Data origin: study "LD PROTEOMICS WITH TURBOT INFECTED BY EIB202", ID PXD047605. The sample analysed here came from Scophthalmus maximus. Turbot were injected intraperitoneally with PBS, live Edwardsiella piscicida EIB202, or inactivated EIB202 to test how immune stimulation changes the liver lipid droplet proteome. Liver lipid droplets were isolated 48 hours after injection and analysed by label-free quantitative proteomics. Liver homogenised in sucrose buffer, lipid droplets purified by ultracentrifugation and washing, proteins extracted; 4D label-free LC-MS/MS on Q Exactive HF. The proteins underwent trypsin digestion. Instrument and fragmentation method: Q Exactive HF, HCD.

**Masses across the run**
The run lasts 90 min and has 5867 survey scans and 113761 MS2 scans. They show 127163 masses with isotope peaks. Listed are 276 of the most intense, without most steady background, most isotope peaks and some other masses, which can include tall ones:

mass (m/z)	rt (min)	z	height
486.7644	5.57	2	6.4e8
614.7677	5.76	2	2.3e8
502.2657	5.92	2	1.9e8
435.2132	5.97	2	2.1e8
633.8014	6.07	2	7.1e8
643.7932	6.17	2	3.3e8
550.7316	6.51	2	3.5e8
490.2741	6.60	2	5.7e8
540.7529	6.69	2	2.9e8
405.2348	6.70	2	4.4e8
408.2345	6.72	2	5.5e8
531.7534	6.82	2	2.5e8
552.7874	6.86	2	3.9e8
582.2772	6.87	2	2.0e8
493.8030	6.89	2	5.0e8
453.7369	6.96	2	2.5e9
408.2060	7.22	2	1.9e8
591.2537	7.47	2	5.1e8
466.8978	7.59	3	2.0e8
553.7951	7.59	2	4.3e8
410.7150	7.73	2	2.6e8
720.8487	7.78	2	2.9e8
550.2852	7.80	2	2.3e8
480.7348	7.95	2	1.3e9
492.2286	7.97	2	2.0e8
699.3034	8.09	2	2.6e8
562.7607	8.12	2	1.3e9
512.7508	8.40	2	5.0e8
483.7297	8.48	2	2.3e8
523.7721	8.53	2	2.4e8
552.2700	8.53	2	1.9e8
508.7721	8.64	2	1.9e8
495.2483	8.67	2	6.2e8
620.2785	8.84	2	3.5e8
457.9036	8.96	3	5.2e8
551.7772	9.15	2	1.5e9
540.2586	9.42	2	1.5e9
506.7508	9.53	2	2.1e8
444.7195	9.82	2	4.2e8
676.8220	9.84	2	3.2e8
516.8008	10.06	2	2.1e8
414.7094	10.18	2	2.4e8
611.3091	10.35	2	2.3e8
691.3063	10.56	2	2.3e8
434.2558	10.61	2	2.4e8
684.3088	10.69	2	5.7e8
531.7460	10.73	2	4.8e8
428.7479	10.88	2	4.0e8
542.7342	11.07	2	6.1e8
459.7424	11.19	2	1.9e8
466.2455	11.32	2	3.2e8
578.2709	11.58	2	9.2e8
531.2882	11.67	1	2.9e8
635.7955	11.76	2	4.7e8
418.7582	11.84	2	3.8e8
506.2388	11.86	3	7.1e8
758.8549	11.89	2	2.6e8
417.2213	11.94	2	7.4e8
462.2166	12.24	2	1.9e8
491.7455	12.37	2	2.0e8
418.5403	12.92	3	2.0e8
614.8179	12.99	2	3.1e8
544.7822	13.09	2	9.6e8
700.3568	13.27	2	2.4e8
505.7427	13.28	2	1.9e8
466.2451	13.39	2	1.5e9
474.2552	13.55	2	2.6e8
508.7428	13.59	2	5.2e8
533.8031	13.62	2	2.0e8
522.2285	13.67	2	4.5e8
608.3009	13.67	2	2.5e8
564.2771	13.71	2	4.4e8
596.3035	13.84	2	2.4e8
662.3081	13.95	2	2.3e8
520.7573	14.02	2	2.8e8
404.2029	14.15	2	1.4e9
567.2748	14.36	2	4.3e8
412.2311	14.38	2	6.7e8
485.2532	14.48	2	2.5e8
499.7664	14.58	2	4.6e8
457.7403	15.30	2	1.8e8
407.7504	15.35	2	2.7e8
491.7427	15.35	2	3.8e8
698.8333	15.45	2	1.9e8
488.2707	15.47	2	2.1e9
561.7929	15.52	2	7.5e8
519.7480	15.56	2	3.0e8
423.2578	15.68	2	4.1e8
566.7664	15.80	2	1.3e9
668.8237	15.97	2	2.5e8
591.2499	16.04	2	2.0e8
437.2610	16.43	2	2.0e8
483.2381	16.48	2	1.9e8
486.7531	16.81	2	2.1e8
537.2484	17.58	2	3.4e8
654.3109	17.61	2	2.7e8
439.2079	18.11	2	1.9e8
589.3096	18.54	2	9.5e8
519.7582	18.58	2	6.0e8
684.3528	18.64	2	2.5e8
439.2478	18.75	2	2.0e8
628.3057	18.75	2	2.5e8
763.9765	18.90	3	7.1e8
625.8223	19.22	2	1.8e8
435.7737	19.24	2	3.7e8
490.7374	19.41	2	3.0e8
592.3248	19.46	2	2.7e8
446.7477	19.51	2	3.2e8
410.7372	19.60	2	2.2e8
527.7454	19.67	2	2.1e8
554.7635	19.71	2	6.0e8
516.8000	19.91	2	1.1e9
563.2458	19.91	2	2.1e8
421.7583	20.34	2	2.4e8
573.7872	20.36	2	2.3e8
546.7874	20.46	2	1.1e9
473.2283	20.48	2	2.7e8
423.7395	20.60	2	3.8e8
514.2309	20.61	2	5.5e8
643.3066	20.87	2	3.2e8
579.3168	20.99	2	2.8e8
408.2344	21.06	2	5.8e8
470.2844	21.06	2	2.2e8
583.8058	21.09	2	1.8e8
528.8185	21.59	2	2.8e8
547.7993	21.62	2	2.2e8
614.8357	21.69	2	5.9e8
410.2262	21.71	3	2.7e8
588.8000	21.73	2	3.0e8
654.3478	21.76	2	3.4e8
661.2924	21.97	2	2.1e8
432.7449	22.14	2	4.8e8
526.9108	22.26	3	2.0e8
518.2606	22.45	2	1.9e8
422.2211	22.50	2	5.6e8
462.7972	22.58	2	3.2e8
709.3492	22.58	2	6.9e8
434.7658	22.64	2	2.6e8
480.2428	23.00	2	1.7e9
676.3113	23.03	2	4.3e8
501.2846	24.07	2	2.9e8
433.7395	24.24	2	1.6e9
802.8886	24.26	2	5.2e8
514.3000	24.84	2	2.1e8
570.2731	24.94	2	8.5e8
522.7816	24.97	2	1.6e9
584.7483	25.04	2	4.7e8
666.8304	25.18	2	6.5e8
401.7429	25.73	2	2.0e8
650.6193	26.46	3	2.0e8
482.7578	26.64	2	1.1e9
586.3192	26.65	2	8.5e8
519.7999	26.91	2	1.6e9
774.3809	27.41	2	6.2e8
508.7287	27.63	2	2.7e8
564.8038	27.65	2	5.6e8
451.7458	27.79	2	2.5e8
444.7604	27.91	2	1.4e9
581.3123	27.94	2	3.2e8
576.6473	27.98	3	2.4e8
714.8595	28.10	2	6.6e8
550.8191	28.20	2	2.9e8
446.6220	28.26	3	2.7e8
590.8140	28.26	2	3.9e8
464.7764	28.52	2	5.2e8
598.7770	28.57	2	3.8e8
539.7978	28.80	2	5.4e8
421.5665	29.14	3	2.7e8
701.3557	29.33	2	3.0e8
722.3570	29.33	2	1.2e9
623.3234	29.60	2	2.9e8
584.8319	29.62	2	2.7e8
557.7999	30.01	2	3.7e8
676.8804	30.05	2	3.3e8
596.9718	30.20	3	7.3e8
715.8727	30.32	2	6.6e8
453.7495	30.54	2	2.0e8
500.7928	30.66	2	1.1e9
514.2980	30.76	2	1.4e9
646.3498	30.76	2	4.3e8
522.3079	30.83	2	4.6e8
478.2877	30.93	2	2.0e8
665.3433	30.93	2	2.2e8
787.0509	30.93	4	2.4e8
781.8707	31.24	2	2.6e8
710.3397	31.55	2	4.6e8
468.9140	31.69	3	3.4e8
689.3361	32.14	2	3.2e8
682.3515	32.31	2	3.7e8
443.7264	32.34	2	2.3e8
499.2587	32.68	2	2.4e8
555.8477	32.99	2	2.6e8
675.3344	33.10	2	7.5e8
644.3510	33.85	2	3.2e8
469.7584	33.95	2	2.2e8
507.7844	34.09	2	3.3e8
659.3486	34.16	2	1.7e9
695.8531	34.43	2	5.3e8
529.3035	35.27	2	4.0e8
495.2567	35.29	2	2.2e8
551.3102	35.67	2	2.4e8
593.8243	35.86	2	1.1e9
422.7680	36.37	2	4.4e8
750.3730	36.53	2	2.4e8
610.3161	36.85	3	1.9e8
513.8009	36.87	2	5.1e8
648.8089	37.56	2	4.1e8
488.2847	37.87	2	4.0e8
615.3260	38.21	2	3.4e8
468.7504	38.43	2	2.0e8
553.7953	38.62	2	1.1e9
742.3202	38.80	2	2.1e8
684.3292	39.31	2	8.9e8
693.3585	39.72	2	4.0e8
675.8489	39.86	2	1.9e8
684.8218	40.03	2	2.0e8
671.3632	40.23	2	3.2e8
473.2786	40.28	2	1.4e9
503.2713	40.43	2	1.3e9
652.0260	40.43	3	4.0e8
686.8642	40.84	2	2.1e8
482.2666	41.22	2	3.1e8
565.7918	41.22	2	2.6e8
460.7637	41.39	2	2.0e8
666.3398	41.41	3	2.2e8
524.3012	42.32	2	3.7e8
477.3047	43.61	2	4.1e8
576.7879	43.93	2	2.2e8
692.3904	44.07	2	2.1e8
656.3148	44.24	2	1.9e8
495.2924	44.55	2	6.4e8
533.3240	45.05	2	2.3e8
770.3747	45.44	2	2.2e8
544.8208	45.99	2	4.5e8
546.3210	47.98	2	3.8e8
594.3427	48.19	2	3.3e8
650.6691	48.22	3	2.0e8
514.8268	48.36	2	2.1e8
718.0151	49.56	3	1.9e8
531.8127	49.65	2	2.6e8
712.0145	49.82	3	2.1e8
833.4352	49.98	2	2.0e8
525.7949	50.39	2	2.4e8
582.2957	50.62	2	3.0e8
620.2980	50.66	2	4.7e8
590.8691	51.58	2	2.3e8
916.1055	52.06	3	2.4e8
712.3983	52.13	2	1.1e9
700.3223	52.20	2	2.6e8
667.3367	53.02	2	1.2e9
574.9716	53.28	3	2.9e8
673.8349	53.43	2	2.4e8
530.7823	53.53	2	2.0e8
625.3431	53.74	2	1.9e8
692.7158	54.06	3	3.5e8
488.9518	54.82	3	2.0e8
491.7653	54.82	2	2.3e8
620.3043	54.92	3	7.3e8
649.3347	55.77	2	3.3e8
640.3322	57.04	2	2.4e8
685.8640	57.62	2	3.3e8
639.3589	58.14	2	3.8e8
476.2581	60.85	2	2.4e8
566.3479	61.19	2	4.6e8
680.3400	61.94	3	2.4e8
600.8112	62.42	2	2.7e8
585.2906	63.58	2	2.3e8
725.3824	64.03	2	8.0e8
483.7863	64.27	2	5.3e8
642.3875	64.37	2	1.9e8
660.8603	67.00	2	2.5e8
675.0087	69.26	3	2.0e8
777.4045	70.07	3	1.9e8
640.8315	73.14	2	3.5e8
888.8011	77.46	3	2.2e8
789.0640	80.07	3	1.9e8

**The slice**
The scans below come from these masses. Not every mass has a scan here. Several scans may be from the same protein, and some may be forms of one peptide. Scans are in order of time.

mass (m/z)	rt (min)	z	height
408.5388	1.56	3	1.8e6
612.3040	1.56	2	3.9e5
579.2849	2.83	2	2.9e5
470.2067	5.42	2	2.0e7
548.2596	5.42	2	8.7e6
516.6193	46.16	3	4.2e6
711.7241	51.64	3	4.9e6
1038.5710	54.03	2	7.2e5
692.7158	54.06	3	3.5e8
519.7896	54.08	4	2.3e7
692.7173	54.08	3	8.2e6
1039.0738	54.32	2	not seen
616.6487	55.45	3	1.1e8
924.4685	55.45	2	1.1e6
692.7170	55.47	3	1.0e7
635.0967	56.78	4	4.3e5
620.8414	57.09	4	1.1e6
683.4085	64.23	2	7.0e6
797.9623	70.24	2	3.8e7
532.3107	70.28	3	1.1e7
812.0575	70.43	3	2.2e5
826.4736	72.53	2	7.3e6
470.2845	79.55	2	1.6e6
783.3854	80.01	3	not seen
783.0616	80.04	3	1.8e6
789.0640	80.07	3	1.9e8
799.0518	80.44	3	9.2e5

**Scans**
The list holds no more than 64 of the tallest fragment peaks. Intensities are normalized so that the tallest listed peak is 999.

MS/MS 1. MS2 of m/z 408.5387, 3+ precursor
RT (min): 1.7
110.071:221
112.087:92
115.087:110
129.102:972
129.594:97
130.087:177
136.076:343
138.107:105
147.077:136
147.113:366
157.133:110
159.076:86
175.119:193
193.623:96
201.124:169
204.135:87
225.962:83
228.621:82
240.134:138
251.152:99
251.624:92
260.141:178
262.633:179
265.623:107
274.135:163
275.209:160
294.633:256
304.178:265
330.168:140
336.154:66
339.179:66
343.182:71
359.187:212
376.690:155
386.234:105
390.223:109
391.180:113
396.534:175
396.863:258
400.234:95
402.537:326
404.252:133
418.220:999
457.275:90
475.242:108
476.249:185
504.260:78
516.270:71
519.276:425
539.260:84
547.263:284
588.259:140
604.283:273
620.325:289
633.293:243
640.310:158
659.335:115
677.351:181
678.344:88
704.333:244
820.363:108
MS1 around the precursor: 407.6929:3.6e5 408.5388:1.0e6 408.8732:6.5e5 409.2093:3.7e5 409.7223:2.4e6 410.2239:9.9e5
Shortlist:
1) RFNEGTDEKK	0.99
Peak assignments:
- Imm-R-NH3, 112.09
- y1-H2O+, 129.10
- y2-NH3++, 129.59
- y1-NH3+, 130.09
- y2++, 138.11
- y1+, 147.11
- internal-GT, 159.08
- y3-H2O++, 193.62
- y4-NH3++, 251.62
- y4++, 260.14
- b4-NH3++, 265.62
- b4++, 274.14
- y2+, 275.21
- b2+, 304.18
- y6-H2O++, 330.17
- y6++, 339.18
- y3-H2O+, 386.23
- a3+, 390.22
- precursor-H2O+++, 402.54
- y3+, 404.25
- b3+, 418.22
- y4+, 519.28
- b9++, 539.26
- b4+, 547.26
- b5+, 604.28
- y5+, 620.33
- y6-H2O+, 659.34
- y6+, 677.35
- b7+, 820.36

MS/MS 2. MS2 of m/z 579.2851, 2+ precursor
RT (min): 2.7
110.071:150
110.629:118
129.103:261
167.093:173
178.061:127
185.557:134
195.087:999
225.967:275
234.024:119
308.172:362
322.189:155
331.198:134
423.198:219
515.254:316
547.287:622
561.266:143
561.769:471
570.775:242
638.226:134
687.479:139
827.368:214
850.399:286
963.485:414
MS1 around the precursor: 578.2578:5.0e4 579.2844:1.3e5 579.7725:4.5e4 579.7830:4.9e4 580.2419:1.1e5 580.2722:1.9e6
Shortlist:
1) GHLDKM(+15.99)EPSK	0.90
Peak assignments:
- Imm-H, 110.07
- y1-H2O+, 129.10
- a2+, 167.09
- b2+, 195.09
- b3+, 308.17
- y3+, 331.20
- b4+, 423.20
- precursor-CH4SO++, 547.29
- precursor-NH3++, 570.78
- b7+, 827.37
- y7+, 850.40
- y8+, 963.49

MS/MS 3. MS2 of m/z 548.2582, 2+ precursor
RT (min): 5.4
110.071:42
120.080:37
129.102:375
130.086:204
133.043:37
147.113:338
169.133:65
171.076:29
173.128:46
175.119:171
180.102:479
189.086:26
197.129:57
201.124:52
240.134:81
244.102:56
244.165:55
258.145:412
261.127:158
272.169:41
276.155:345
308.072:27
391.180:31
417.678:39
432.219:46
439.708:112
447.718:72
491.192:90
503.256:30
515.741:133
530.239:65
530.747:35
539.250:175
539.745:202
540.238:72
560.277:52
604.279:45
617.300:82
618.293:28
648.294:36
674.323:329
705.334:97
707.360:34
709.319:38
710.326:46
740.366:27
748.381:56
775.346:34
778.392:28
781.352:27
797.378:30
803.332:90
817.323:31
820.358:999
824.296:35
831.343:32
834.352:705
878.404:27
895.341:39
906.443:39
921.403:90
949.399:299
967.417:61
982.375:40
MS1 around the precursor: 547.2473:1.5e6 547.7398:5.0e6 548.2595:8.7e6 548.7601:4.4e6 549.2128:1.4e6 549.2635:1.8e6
Relative to scan 1, the neutral mass is about 128.09 Da lighter. Shared peaks include scan 1's b5+, b7+ and y1+. Shifted by that mass: scan 1's y3+ to 276.16 (y2+ here), y4+ to 391.18 (y3+ here).
Shortlist:
1) RFNEGTDEK	0.75
Peak assignments:
- Imm-F, 120.08
- y1-H2O+, 129.10
- y1-NH3+, 130.09
- y1+, 147.11
- y2-H2O+, 258.15
- y2+, 276.16
- y3+, 391.18
- b4-NH3+, 530.24
- precursor-H2O++, 539.25
- precursor-NH3++, 539.75
- b5+, 604.28
- b6+, 705.33
- b7-NH3+, 803.33
- b7+, 820.36
- y8-H2O+, 921.40
- b8+, 949.40

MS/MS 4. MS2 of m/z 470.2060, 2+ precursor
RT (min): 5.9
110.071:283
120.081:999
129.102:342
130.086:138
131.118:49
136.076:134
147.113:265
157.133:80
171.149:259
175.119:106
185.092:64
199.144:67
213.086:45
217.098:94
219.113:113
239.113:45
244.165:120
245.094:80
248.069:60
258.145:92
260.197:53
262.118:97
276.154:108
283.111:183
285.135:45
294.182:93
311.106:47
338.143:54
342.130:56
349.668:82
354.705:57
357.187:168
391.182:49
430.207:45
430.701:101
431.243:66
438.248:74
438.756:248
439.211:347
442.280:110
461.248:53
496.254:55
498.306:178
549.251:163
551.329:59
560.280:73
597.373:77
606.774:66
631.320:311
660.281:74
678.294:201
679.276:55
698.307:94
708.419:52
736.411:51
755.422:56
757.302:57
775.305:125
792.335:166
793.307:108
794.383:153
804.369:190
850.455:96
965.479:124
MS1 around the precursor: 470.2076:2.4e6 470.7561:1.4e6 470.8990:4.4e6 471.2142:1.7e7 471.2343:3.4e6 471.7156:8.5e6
Shortlist:
1) FNEGTDEK	0.99
Peak assignments:
- Imm-F, 120.08
- y1-H2O+, 129.10
- y1-NH3+, 130.09
- y1+, 147.11
- b2-NH3+, 245.09
- y2-H2O+, 258.15
- b2+, 262.12
- y2+, 276.15
- y3+, 391.18
- y5+, 549.25
- y6-H2O+, 660.28
- y6+, 678.29
- y7-NH3+, 775.31
- y7+, 792.34
- b7+, 793.31
Looks chimeric with: VVSC(+57.02)DGGGGALGHPK/3 at m/z 470.90, with b2+ 199.14, y2+ 244.17, y4+ 438.25, y5+ 551.33, y8+ 736.41, y10+ 850.46, y11+ 965.48

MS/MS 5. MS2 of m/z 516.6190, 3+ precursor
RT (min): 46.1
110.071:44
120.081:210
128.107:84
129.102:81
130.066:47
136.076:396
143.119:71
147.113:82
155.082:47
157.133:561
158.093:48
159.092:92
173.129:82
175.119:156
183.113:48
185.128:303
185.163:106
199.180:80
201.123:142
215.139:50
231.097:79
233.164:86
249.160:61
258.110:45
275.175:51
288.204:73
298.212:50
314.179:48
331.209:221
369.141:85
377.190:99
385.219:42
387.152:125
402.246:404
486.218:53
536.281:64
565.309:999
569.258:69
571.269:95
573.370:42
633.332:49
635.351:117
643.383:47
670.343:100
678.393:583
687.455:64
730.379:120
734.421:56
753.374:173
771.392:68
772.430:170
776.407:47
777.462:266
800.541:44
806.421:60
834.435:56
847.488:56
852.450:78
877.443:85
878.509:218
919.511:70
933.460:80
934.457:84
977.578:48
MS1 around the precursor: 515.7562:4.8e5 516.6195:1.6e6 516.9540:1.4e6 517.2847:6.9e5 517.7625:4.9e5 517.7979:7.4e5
Shortlist:
1) AIEEQVTVIYAGVR	0.99
Peak assignments:
- Imm-Y, 136.08
- a2+, 157.13
- y1-NH3+, 158.09
- internal-VT-CO, 173.13
- y1+, 175.12
- internal-VT-H2O, 183.11
- b2+, 185.13
- internal-VT, 201.12
- internal-EQ, 258.11
- y3-NH3+, 314.18
- y3+, 331.21
- internal-EEQ-H2O, 369.14
- y4-NH3+, 385.22
- internal-EEQ, 387.15
- y4+, 402.25
- internal-EEQV, 486.22
- y5+, 565.31
- b5+, 571.27
- b6+, 670.34
- y6+, 678.39
- b7-H2O+, 753.37
- b7+, 771.39
- y7+, 777.46
- b8-H2O+, 852.45
- y8+, 878.51
- y9+, 977.58

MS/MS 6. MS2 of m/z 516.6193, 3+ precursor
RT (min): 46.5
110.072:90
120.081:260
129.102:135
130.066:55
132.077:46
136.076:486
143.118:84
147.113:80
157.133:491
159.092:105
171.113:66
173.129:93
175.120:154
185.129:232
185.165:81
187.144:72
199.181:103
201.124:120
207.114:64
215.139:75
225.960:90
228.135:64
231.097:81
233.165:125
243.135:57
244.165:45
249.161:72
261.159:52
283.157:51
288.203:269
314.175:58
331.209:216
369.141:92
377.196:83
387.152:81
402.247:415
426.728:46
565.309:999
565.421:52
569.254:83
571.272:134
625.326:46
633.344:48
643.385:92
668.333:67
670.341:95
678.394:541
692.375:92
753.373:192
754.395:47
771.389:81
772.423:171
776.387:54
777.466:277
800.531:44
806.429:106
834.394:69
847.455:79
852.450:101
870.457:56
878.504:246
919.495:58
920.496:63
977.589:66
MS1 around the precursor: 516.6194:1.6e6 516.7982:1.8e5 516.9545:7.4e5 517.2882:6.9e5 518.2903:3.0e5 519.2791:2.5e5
Same precursor as scan 5 and at about the same time. The peaks in common include that scan's y1+, y3+, y4+, y5+, y6+, y7+, y8+ and y9+.
Shortlist:
1) AIEEQVTVIYAGVR	0.99
Peak assignments:
- Imm-Y, 136.08
- a2+, 157.13
- internal-VT-CO, 173.13
- y1+, 175.12
- b2+, 185.13
- internal-VT, 201.12
- internal-IE-CO, 215.14
- internal-QV, 228.14
- internal-IE, 243.14
- y5++, 283.16
- b3+, 314.18
- y3+, 331.21
- internal-EEQ-H2O, 369.14
- internal-EEQ, 387.15
- y4+, 402.25
- y5+, 565.31
- b5+, 571.27
- b6+, 670.34
- y6+, 678.39
- b7-H2O+, 753.37
- b7+, 771.39
- y7+, 777.47
- b8-H2O+, 852.45
- b8+, 870.46
- y8+, 878.50
- y9+, 977.59

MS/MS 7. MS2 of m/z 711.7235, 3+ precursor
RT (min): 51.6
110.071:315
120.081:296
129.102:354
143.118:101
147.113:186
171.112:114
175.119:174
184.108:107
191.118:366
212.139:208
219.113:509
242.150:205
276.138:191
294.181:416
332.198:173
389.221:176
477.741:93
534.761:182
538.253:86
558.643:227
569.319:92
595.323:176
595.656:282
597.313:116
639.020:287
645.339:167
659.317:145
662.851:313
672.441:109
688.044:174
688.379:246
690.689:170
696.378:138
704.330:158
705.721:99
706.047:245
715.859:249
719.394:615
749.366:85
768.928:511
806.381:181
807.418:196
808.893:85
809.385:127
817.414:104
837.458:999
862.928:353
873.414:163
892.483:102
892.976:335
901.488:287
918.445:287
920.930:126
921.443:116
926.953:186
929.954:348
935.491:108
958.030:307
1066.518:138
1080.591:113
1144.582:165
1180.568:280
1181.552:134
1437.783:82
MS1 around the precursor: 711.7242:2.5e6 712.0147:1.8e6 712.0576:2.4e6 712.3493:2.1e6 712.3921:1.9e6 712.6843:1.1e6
Shortlist:
1) AFLQHVLSQHQD(+57.02)LLSAIR	0.20
2) AFLQHVLSQH(+57.02)QDLLSAIR	0.20
Localization is not certain.
Peak assignments (top candidate):
- Imm-H, 110.07
- Imm-F, 120.08
- y1+, 175.12
- a2+, 191.12
- b2+, 219.11
- internal-LQ, 242.15
- b3+, 332.20
- internal-FLQ, 389.22
- a5+, 569.32
- b5+, 597.31
- y16+++, 639.02
- b11++, 645.34
- y11++, 662.85
- y6+, 672.44
- y17+++, 688.04
- y17+++ isotope, 688.38
- b6+, 696.38
- precursor-H2O+++, 705.72
- precursor-NH3+++, 706.05
- y12++, 719.39
- y13++, 768.93
- y14++, 837.46
- y15-H2O++, 892.48
- y15-NH3++, 892.98
- y15++, 901.49
- y16++, 958.03
- b10-NH3+, 1144.58
- y12+, 1437.78

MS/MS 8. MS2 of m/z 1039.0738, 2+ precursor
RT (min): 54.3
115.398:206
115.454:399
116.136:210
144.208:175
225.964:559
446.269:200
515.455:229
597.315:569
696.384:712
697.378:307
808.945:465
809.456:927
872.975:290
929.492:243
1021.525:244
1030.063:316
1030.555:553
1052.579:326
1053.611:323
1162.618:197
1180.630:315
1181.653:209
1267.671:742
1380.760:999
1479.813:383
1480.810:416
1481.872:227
Shortlist:
1) AFLQHVLSQHQDLLSAIR picked at isotope +1	0.90
Peak assignments:
- y4+, 446.27
- b5+, 597.32
- b6+, 696.38
- y14++, 808.95
- b7+, 809.46
- y15++, 872.98
- precursor-NH3++, 1030.06
- y9+, 1052.58
- y10-H2O+, 1162.62
- y10+, 1180.63
- y11+, 1267.67
- y12+, 1380.76
- y13+, 1479.81
- y13+ isotope, 1480.81

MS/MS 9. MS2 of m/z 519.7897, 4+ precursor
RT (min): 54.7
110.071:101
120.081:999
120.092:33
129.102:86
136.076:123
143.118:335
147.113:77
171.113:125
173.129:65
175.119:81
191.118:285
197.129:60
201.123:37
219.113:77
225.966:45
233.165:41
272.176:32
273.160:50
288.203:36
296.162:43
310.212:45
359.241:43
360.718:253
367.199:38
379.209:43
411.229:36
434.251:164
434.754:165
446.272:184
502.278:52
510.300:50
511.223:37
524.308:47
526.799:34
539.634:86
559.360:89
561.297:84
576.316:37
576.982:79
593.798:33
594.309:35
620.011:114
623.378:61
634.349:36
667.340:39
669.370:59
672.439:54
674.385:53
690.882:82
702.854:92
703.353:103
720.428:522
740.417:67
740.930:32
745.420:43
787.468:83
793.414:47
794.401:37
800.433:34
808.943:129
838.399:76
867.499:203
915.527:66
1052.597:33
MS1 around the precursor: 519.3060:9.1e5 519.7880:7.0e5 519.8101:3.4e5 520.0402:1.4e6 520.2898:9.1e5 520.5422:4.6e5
Shortlist:
1) AFLQHVLSQHQDLLSAIR	0.99
Peak assignments:
- Imm-H, 110.07
- Imm-F, 120.08
- internal-LS-CO, 173.13
- y1+, 175.12
- a2+, 191.12
- internal-LS, 201.12
- b2+, 219.11
- y2+, 288.20
- y3+, 359.24
- internal-LQH, 379.21
- y4+, 446.27
- y9++, 526.80
- y14+++, 539.63
- y5+, 559.36
- y16+++, 620.01
- y11++, 634.35
- y6+, 672.44
- y12++, 690.88
- b12++, 702.85
- b12++ isotope, 703.35
- y13++, 740.42
- y7+, 787.47
- y14-NH3++, 800.43
- y14++, 808.94
- y8+, 915.53
- y9+, 1052.60

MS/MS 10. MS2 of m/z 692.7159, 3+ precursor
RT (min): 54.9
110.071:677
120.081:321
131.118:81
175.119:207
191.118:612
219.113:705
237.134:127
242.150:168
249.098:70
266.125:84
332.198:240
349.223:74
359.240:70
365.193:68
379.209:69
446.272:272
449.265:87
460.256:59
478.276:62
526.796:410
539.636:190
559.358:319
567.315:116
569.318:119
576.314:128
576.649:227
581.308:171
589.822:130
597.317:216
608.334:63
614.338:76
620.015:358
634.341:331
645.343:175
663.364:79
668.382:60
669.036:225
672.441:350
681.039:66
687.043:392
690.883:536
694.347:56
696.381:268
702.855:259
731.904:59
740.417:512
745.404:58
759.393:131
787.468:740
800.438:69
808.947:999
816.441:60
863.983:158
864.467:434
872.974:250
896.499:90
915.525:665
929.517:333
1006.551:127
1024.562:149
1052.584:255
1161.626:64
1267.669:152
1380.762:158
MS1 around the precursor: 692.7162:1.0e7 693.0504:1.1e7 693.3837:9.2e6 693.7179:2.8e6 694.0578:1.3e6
The same neutral mass as scan 9, in a different charge state and at about the same time. Recurring here: that scan's y8+, y9+, y9++, y11++, y12++, y13++, y14++ and y16+++.
Shortlist:
1) AFLQHVLSQHQDLLSAIR	0.99
Peak assignments:
- Imm-H, 110.07
- Imm-F, 120.08
- y1+, 175.12
- a2+, 191.12
- b2+, 219.11
- internal-HV, 237.13
- internal-LQ, 242.15
- internal-QH, 266.13
- b3+, 332.20
- y3+, 359.24
- internal-QHV, 365.19
- internal-LQH, 379.21
- y4+, 446.27
- y8-H2O++, 449.27
- b4+, 460.26
- internal-LQHV, 478.28
- y9++, 526.80
- y5+, 559.36
- a5+, 569.32
- b10++, 581.31
- b5+, 597.32
- y16+++, 620.02
- y11++, 634.34
- b11++, 645.34
- y17+++, 669.04
- y6+, 672.44
- precursor-NH3+++, 687.04
- y12++, 690.88
- b12-NH3++, 694.35
- b6+, 696.38
- b12++, 702.86
- y13-NH3++, 731.90
- y13++, 740.42
- b13++, 759.39
- y7+, 787.47
- y14-NH3++, 800.44
- y14++, 808.95
- y15-NH3++, 864.47
- y15++, 872.97
- b8+, 896.50
- y8+, 915.53
- y16++, 929.52
- b9-H2O+, 1006.55
- b9+, 1024.56
- y9+, 1052.58
- b10+, 1161.63
- y11+, 1267.67
- y12+, 1380.76

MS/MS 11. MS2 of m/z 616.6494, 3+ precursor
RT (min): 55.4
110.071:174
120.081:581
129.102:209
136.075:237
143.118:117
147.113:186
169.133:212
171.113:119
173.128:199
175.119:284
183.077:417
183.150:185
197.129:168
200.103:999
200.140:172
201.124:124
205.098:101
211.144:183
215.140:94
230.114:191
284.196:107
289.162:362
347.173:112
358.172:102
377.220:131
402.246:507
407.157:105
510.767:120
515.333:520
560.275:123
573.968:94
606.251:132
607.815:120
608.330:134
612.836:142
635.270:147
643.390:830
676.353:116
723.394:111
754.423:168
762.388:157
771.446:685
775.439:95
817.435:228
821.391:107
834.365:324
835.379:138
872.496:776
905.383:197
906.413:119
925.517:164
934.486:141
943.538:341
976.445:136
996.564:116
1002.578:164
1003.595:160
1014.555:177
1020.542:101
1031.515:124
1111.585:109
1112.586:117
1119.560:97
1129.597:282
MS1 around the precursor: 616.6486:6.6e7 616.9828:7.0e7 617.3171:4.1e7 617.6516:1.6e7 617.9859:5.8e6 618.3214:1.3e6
Shortlist:
1) AQFGSDLDAATQQLLNR	0.99
Peak assignments:
- Imm-F, 120.08
- y1+, 175.12
- b2-NH3+, 183.08
- b2+, 200.10
- internal-FG, 205.10
- internal-TQ, 230.11
- y2+, 289.16
- b3+, 347.17
- internal-TQQ, 358.17
- y3+, 402.25
- internal-FGSD, 407.16
- y4+, 515.33
- b6+, 606.25
- y11-H2O++, 612.84
- y5+, 643.39
- y6-NH3+, 754.42
- y6+, 771.45
- b8+, 834.37
- y7+, 872.50
- y8-H2O+, 925.52
- y8+, 943.54
- b10+, 976.45
- y9-H2O+, 996.56
- y10-H2O+, 1111.59
- y10-H2O+ isotope, 1112.59
- y10+, 1129.60

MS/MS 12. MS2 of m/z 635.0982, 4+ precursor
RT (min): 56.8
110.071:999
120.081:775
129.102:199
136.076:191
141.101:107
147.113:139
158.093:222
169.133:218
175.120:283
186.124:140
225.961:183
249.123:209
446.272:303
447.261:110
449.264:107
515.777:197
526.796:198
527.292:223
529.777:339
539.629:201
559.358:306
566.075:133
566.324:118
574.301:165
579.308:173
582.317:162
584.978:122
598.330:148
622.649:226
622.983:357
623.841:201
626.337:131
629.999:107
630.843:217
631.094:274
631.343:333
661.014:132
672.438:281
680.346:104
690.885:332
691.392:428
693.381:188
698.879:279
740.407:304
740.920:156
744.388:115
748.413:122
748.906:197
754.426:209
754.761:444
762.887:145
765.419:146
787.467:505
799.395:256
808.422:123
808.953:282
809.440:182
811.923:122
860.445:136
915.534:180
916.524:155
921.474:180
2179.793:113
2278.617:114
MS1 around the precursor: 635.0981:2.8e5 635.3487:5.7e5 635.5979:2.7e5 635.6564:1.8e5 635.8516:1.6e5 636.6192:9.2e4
Compared with scan 9, the neutral mass is about 461.23 Da heavier. Shared peaks include that scan's y6+, y7+, y8+, y9++, y12++, y13++, y14++ and y14+++. Shifted by that mass: scan 9's b2+ to 680.35 (b5+ here).
Shortlist:
1) (+57.02)-FEKAFLQHVLSQHQDLLSAIR	0.55
2) FEK(+57.02)AFLQHVLSQHQDLLSAIR	0.05
3) FE(+57.02)KAFLQHVLSQHQDLLSAIR	0.05
Localization is not certain.
Peak assignments (top candidate):
- Imm-H, 110.07
- Imm-F, 120.08
- y1-NH3+, 158.09
- y1+, 175.12
- y4+, 446.27
- y8-H2O++, 449.26
- y9++, 526.80
- b8++, 529.78
- y14+++, 539.63
- y5+, 559.36
- b9++, 579.31
- y15+++, 582.32
- b15+++, 622.65
- b15+++ isotope, 622.98
- precursor-NH3++++, 630.84
- precursor-NH3++++ isotope, 631.09
- precursor-NH3++++ 2nd isotope, 631.34
- y6+, 672.44
- b5+, 680.35
- y12++, 690.89
- y12++ isotope, 691.39
- y13++, 740.41
- y7+, 787.47
- y14++, 808.95
- b13++, 811.92
- y8+, 915.53
- b7+, 921.47

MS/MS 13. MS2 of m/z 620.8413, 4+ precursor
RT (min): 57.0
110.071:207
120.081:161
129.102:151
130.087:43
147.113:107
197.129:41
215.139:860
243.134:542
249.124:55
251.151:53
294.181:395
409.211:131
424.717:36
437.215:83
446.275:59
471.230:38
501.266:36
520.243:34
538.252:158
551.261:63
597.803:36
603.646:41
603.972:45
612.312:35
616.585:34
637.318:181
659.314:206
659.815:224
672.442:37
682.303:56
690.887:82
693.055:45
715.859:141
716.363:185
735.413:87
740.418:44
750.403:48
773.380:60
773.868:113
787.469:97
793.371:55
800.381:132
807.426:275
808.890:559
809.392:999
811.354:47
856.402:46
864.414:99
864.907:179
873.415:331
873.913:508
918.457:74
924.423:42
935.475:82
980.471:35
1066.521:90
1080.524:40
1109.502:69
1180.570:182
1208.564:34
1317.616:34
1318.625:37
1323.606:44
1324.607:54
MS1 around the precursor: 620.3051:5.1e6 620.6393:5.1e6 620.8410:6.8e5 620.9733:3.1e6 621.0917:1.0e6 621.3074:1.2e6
Relative to scan 9, this peptide measures about 404.21 Da heavier. The peaks in common include scan 9's y4+, y6+, y7+, y12++ and y13++.
Shortlist:
1) FEKAFLQHVLSQHQDLLSAIR	0.90
Peak assignments:
- Imm-H, 110.07
- Imm-F, 120.08
- a2+, 249.12
- y4+, 446.28
- b8++, 501.27
- b15+++, 603.65
- precursor-NH3++++, 616.59
- y6+, 672.44
- y12++, 690.89
- y19+++, 735.41
- y13++, 740.42
- y7+, 787.47
Looks chimeric with: LEADLHNMQGLVEDFK/3 at m/z 620.31, with y1+ 147.11, b2+ 243.13, y2+ 294.18, y3+ 409.21, y4+ 538.25, y5+ 637.32, y6+ 750.40, y7+ 807.43, b8+ 924.42, y9+ 1066.52, b10+ 1109.50, y10+ 1180.57

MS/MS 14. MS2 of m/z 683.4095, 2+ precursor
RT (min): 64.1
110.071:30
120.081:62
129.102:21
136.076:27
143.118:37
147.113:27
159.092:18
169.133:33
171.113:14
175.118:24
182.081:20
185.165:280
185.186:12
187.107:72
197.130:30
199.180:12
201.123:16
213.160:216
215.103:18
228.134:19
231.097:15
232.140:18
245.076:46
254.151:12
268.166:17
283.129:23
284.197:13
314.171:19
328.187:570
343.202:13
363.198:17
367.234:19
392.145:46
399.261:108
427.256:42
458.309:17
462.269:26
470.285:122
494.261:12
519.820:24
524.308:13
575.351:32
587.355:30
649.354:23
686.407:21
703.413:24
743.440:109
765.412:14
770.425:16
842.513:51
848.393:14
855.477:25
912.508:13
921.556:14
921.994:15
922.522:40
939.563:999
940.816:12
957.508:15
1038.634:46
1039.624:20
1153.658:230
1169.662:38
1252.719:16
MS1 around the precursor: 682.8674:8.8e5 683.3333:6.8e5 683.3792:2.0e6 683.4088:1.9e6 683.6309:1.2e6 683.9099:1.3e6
Shortlist:
1) IVDVPVGVELLGR	0.99
Peak assignments:
- internal-LG-CO, 143.12
- internal-VP-CO, 169.13
- internal-LG, 171.11
- y1+, 175.12
- a2+, 185.17
- internal-VD-CO, 187.11
- internal-VP, 197.13
- b2+, 213.16
- internal-VD, 215.10
- y2+, 232.14
- internal-PVG, 254.15
- internal-LLG, 284.20
- internal-VDV, 314.17
- b3+, 328.19
- a4+, 399.26
- b4+, 427.26
- y4+, 458.31
- y9++, 470.29
- y10++, 519.82
- b5+, 524.31
- y5+, 587.36
- y7+, 743.44
- y8+, 842.51
- y9-H2O+, 921.56
- y9+, 939.56
- y10+, 1038.63
- y11+, 1153.66
- y12+, 1252.72

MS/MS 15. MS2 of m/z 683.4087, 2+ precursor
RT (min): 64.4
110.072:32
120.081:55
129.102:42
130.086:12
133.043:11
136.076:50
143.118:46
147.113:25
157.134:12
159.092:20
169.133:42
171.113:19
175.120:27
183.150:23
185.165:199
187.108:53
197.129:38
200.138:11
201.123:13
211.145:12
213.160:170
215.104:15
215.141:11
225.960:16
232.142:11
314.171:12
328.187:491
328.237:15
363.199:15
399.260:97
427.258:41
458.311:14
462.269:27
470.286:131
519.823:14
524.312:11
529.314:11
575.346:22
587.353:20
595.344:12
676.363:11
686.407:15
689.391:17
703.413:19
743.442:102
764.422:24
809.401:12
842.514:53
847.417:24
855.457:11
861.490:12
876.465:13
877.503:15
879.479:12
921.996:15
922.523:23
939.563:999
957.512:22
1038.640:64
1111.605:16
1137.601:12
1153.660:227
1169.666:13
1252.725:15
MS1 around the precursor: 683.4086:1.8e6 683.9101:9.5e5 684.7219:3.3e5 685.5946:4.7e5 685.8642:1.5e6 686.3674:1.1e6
Same precursor as scan 14 and at about the same time. The peaks in common include scan 14's y7+, y8+, y9+, y9++, y10+, y10++, y11+ and y12+.
Shortlist:
1) IVDVPVGVELLGR	0.99
Peak assignments:
- internal-LG-CO, 143.12
- internal-VP-CO, 169.13
- internal-LG, 171.11
- y1+, 175.12
- a2+, 185.17
- internal-VD-CO, 187.11
- internal-VP, 197.13
- b2+, 213.16
- internal-VD, 215.10
- y2+, 232.14
- internal-VDV, 314.17
- b3+, 328.19
- a4+, 399.26
- b4+, 427.26
- y4+, 458.31
- y9++, 470.29
- y10++, 519.82
- b5+, 524.31
- y5+, 587.35
- internal-PVGVEL, 595.34
- y7+, 743.44
- y8+, 842.51
- y9+, 939.56
- y10+, 1038.64
- y11+, 1153.66
- y12+, 1252.73

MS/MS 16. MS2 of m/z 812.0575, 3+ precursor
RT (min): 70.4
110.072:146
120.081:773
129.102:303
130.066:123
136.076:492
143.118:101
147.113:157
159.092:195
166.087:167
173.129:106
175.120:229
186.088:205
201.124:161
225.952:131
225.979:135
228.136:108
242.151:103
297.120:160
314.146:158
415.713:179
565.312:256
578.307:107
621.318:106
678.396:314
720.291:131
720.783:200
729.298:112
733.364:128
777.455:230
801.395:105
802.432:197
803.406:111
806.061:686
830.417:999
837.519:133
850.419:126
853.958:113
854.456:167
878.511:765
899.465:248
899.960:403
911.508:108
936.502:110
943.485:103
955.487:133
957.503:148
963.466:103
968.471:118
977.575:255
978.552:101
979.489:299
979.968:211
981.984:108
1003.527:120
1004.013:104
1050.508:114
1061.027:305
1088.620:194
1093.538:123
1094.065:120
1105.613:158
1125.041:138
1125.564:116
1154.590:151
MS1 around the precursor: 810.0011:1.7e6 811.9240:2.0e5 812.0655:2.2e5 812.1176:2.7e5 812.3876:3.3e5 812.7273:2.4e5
Against scan 6, this peptide measures about 886.31 Da heavier. The peaks in common include scan 6's y1+, y5+, y6+, y7+, y8+ and y9+.
Shortlist:
1) QGQYC(+57.02)PMAIEEQVTVIYAGVR with a sodium ion in place of a proton (+21.982 Da); the site is not settled	0.90
Peak assignments:
- Imm-Y, 136.08
- y1+, 175.12
- b2+, 186.09
- internal-AGV, 228.14
- b3-NH3+, 297.12
- b3+, 314.15
- y5+, 565.31
- y6+, 678.40
- y7+, 777.46
- precursor-H2O+++, 806.06
- y8+, 878.51
- y16++, 899.47
- y16++ isotope, 899.96
- y9+, 977.58
- y17++, 979.49
- y18++, 1061.03
- y10-NH3+, 1088.62
- y19++, 1125.04

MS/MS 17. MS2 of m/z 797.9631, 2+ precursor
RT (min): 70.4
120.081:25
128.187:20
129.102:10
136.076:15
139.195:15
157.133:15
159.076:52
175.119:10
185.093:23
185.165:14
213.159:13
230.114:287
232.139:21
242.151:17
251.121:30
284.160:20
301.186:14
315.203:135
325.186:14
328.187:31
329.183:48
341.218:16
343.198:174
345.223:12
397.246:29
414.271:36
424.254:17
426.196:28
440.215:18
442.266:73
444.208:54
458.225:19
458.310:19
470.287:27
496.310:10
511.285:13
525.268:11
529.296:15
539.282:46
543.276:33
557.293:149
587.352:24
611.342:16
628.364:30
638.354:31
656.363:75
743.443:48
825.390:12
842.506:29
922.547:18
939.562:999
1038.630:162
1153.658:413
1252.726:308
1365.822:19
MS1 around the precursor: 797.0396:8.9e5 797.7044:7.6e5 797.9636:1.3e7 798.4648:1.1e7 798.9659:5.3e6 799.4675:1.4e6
Relative to scan 14, the neutral mass is about 229.11 Da heavier. The peaks in common include scan 14's y5+, y7+, y8+, y9+, y9++, y10+, y11+ and y12+. Shifted by that mass: scan 14's b2+ to 442.27 (b5+ here), b3+ to 557.29 (b6+ here), b4+ to 656.36 (b7+ here).
Shortlist:
1) TGAIVDVPVGVELLGR	0.99
Peak assignments:
- b2+, 159.08
- y1+, 175.12
- internal-IV-CO, 185.17
- internal-IV, 213.16
- b3+, 230.11
- y2+, 232.14
- internal-GAI, 242.15
- a4+, 315.20
- b4-H2O+, 325.19
- internal-IVD, 328.19
- internal-GAIV, 341.22
- b4+, 343.20
- y3+, 345.22
- a5+, 414.27
- b5-H2O+, 424.25
- b5+, 442.27
- y4+, 458.31
- y9++, 470.29
- a6+, 529.30
- b6-H2O+, 539.28
- b6+, 557.29
- y5+, 587.35
- a7+, 628.36
- b7-H2O+, 638.35
- b7+, 656.36
- y7+, 743.44
- y8+, 842.51
- y9+, 939.56
- y10+, 1038.63
- y11+, 1153.66
- y12+, 1252.73
- y13+, 1365.82

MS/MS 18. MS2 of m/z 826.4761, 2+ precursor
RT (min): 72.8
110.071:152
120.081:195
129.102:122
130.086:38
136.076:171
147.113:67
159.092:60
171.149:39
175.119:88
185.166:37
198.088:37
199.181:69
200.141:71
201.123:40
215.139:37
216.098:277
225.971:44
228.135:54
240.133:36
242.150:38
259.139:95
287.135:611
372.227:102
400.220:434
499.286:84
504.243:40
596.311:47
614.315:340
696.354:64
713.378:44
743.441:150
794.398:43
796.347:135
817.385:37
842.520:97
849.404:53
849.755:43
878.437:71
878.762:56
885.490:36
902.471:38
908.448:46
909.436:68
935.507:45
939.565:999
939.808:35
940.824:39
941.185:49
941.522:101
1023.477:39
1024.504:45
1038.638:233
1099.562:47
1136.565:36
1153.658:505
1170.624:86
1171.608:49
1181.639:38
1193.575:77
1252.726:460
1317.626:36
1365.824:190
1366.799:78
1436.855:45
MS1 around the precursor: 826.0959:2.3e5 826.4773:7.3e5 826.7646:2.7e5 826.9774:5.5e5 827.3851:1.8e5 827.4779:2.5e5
Against scan 17, this peptide measures about 57.03 Da heavier. Shared peaks include scan 17's y1+, y7+, y9+, y10+, y11+ and y12+. Shifted by that mass: scan 17's b2+ to 216.10, b3+ to 287.14, b4+ to 400.22, b5+ to 499.29, b6+ to 614.32.
Shortlist:
1) (+57.02)-TGAIVDVPVGVELLGR	0.70
Peak assignments:
- y1+, 175.12
- b2-H2O+, 198.09
- b2+, 216.10
- internal-GAI, 242.15
- a3+, 259.14
- b3+, 287.14
- a4+, 372.23
- b4+, 400.22
- b5+, 499.29
- b6+, 614.32
- b7+, 713.38
- y7+, 743.44
- y9+, 939.57
- y10+, 1038.64
- y11+, 1153.66
- y12+, 1252.73
- y14+, 1436.86

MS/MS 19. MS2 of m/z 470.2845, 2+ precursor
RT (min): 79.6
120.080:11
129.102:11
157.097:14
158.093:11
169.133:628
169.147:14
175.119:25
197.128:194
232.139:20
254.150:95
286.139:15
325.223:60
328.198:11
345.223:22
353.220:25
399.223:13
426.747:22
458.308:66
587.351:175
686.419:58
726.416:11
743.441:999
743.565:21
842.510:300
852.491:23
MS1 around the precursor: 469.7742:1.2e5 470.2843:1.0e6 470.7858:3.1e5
Compared with scan 15, the neutral mass is about 426.25 Da lighter. Shared peaks include scan 15's y1+, y2+, y4+, y5+, y7+ and y8+.
Shortlist:
1) PVGVELLGR	0.99
Peak assignments:
- internal-VG-CO, 129.10
- internal-VG, 157.10
- y1-NH3+, 158.09
- a2+, 169.13
- y1+, 175.12
- b2+, 197.13
- y2+, 232.14
- b3+, 254.15
- internal-GVE, 286.14
- a4+, 325.22
- y3-NH3+, 328.20
- y3+, 345.22
- b4+, 353.22
- internal-GVEL, 399.22
- y4+, 458.31
- y5+, 587.35
- y6+, 686.42
- y7-NH3+, 726.42
- y7+, 743.44
- y8+, 842.51

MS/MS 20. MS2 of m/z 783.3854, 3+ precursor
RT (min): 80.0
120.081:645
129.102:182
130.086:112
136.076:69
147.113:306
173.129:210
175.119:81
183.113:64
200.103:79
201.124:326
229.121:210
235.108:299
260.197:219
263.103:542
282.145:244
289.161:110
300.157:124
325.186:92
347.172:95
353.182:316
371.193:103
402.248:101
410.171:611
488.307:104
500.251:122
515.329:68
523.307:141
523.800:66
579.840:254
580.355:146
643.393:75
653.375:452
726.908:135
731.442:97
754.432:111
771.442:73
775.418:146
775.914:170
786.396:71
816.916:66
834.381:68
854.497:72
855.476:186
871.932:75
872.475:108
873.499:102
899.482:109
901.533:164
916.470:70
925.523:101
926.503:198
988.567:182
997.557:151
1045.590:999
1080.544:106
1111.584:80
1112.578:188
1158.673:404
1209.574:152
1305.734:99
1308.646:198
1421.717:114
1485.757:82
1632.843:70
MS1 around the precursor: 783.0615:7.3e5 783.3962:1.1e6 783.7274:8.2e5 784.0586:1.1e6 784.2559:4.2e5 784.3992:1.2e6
Relative to scan 11, this peptide measures about 500.21 Da heavier. Shared peaks include that scan's y1+, y2+, y3+, y4+ and y5+.
Shortlist:
1) EVAAFAQFGSDLDAATQ(-17.03)QLLNR	0.65
Peak assignments:
- Imm-F, 120.08
- y1+, 175.12
- a2+, 201.12
- b2+, 229.12
- b3-H2O+, 282.15
- y2+, 289.16
- b3+, 300.16
- internal-FAQ, 347.17
- b4-H2O+, 353.18
- b4+, 371.19
- y3+, 402.25
- b5-H2O+, 500.25
- y4+, 515.33
- y5+, 643.39
- y6+, 754.43
- y7+, 855.48
- y16-NH3++, 871.93
- y8+, 926.50
- y9+, 997.56
- y10+, 1112.58

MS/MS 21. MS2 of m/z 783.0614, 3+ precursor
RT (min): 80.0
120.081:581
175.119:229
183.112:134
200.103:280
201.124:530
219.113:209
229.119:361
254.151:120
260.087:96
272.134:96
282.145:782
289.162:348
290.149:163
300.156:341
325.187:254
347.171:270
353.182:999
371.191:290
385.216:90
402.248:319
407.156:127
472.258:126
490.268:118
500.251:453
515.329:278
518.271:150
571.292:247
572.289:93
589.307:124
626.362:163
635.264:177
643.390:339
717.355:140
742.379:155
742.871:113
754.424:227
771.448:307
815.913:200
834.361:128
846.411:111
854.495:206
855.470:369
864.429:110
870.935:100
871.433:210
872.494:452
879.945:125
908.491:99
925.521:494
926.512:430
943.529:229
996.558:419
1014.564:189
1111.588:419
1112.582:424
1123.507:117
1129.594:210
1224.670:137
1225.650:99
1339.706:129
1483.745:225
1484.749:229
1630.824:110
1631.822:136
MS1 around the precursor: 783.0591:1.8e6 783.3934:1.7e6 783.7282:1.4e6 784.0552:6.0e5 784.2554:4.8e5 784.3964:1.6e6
Shortlist: no confident match

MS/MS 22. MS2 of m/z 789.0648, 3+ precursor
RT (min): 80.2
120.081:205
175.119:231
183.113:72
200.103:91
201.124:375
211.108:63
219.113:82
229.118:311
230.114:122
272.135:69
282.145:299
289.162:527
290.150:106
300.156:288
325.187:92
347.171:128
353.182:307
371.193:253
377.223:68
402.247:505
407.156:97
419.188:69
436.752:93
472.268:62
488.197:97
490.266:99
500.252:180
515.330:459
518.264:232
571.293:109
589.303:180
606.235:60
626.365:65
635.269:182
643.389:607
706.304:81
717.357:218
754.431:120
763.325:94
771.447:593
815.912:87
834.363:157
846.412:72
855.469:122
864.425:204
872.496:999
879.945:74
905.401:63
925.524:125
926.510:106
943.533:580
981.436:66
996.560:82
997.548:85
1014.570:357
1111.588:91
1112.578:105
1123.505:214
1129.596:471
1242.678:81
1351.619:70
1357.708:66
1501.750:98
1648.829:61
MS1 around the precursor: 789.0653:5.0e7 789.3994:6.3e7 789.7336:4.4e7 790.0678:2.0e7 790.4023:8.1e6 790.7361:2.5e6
Relative to scan 11, this peptide measures about 517.25 Da heavier. The peaks in common include that scan's y2+, y3+, y4+, y5+, y6+, y7+, y8+ and y10+. Shifted by that mass: scan 11's b2+ to 717.36 (b7+ here), b3+ to 864.43 (b8+ here), b6+ to 1123.51 (b11+ here), b8+ to 1351.62 (b13+ here).
Shortlist:
1) EVAAFAQFGSDLDAATQQLLNR	0.99
Peak assignments:
- Imm-F, 120.08
- y1+, 175.12
- internal-AQ, 200.10
- a2+, 201.12
- b2-H2O+, 211.11
- internal-AF, 219.11
- b2+, 229.12
- internal-TQ, 230.11
- y2-NH3+, 272.14
- b3-H2O+, 282.15
- y2+, 289.16
- internal-AAF, 290.15
- b3+, 300.16
- internal-FAQ, 347.17
- b4-H2O+, 353.18
- b4+, 371.19
- y3+, 402.25
- internal-FGSD, 407.16
- y7++, 436.75
- y8++, 472.27
- a5+, 490.27
- b5-H2O+, 500.25
- y4+, 515.33
- b5+, 518.26
- b6-H2O+, 571.29
- b6+, 589.30
- y5-NH3+, 626.37
- y5+, 643.39
- b7+, 717.36
- y6+, 771.45
- y15-H2O++, 815.91
- b8-H2O+, 846.41
- y7-NH3+, 855.47
- b8+, 864.43
- y7+, 872.50
- y16-H2O++, 879.95
- y8-H2O+, 925.52
- y8-NH3+, 926.51
- y8+, 943.53
- y9-H2O+, 996.56
- y9-NH3+, 997.55
- y9+, 1014.57
- y10-H2O+, 1111.59
- y10-NH3+, 1112.58
- b11+, 1123.51
- y10+, 1129.60
- y11+, 1242.68
- b13+, 1351.62
- y12+, 1357.71
- y14+, 1501.75
- y15+, 1648.83

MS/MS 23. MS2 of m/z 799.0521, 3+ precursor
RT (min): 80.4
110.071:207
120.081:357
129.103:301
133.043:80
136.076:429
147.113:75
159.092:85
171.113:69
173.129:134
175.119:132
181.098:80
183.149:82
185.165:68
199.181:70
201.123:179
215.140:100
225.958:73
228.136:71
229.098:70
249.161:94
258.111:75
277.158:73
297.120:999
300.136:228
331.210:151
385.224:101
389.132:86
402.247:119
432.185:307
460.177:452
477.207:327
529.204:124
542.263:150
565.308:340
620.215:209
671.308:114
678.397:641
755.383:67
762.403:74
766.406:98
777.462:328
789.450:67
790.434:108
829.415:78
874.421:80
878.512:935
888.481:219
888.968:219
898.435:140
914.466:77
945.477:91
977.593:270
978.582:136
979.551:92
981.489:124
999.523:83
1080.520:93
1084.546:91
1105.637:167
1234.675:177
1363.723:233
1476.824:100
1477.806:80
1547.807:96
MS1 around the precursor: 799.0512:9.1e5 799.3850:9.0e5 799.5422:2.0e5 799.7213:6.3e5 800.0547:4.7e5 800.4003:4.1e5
Compared with scan 16, this peptide measures about 39.02 Da lighter. Recurring here: scan 16's y1+, y5+, y6+, y7+ and y8+.
Shortlist:
1) (-17.03)-QGQYC(+57.02)PMAIEEQVTVIYAGVR	0.99
Peak assignments:
- Imm-C(cam), 133.04
- Imm-Y, 136.08
- internal-VT-CO, 173.13
- y1+, 175.12
- internal-VT, 201.12
- internal-QV, 228.14
- internal-EQ, 258.11
- b3+, 297.12
- internal-PMA, 300.14
- y3+, 331.21
- y4-NH3+, 385.22
- internal-C(+57.02)PM, 389.13
- y4+, 402.25
- internal-PMAIE, 542.26
- y5+, 565.31
- b5+, 620.22
- internal-PMAIEE, 671.31
- y6+, 678.40
- y7+, 777.46
- y8+, 878.51
- y16++, 888.48
- y10+, 1105.64
- y11+, 1234.68
- y12+, 1363.72

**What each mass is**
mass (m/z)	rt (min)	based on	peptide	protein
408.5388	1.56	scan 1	RFNEGTDEKK	ATP5F1A
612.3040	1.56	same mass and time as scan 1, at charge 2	RFNEGTDEKK	ATP5F1A
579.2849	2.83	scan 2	GHLDKM(+15.99)EPSK	ATP5F1A
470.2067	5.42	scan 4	FNEGTDEK	ATP5F1A
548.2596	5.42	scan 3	RFNEGTDEK (uncertain)	ATP5F1A, if the peptide is right
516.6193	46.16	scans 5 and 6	AIEEQVTVIYAGVR	ATP5F1A
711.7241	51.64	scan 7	AFLQHVLSQHQD(+57.02)LLSAIR (only a guess)	ATP5F1A, if the peptide is right
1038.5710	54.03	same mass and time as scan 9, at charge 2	AFLQHVLSQHQDLLSAIR	ATP5F1A
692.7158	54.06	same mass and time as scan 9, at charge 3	AFLQHVLSQHQDLLSAIR	ATP5F1A
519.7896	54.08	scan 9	AFLQHVLSQHQDLLSAIR	ATP5F1A
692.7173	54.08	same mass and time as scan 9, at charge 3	AFLQHVLSQHQDLLSAIR	ATP5F1A
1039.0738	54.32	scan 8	AFLQHVLSQHQDLLSAIR picked at isotope +1	ATP5F1A
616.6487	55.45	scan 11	AQFGSDLDAATQQLLNR	ATP5F1A
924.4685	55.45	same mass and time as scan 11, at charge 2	AQFGSDLDAATQQLLNR	ATP5F1A
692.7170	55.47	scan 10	AFLQHVLSQHQDLLSAIR	ATP5F1A
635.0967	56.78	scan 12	(+57.02)-FEKAFLQHVLSQHQDLLSAIR (uncertain)	ATP5F1A, if the peptide is right
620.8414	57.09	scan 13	FEKAFLQHVLSQHQDLLSAIR	ATP5F1A
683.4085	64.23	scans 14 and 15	IVDVPVGVELLGR	ATP5F1A
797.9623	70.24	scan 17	TGAIVDVPVGVELLGR	ATP5F1A
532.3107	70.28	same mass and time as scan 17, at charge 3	TGAIVDVPVGVELLGR	ATP5F1A
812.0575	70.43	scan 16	QGQYC(+57.02)PMAIEEQVTVIYAGVR and a sodium ion in place of a proton (+21.982 Da), position not fixed by the fragments	ATP5F1A
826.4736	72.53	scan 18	(+57.02)-TGAIVDVPVGVELLGR (uncertain)	ATP5F1A, if the peptide is right
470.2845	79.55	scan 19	PVGVELLGR	ATP5F1A
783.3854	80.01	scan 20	EVAAFAQFGSDLDAATQ(-17.03)QLLNR (uncertain)	ATP5F1A, if the peptide is right
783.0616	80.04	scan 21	no label	-
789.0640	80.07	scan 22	EVAAFAQFGSDLDAATQQLLNR	ATP5F1A
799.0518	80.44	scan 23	(-17.03)-QGQYC(+57.02)PMAIEEQVTVIYAGVR	ATP5F1A

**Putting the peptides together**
- Scans 1, 2, 4, 5, 6, 8, 9, 10, 11, 13, 14, 15, 16, 17, 19, 22 and 23: 12 peptides of ATP synthase subunit alpha (ATP5F1A, A0A2U9CG62). These scans cover residues 133-148, 230-239, 441-462, 472-502 and 506-526 of its 551 residues. Scans 3, 7, 12, 18 and 20 may belong here too.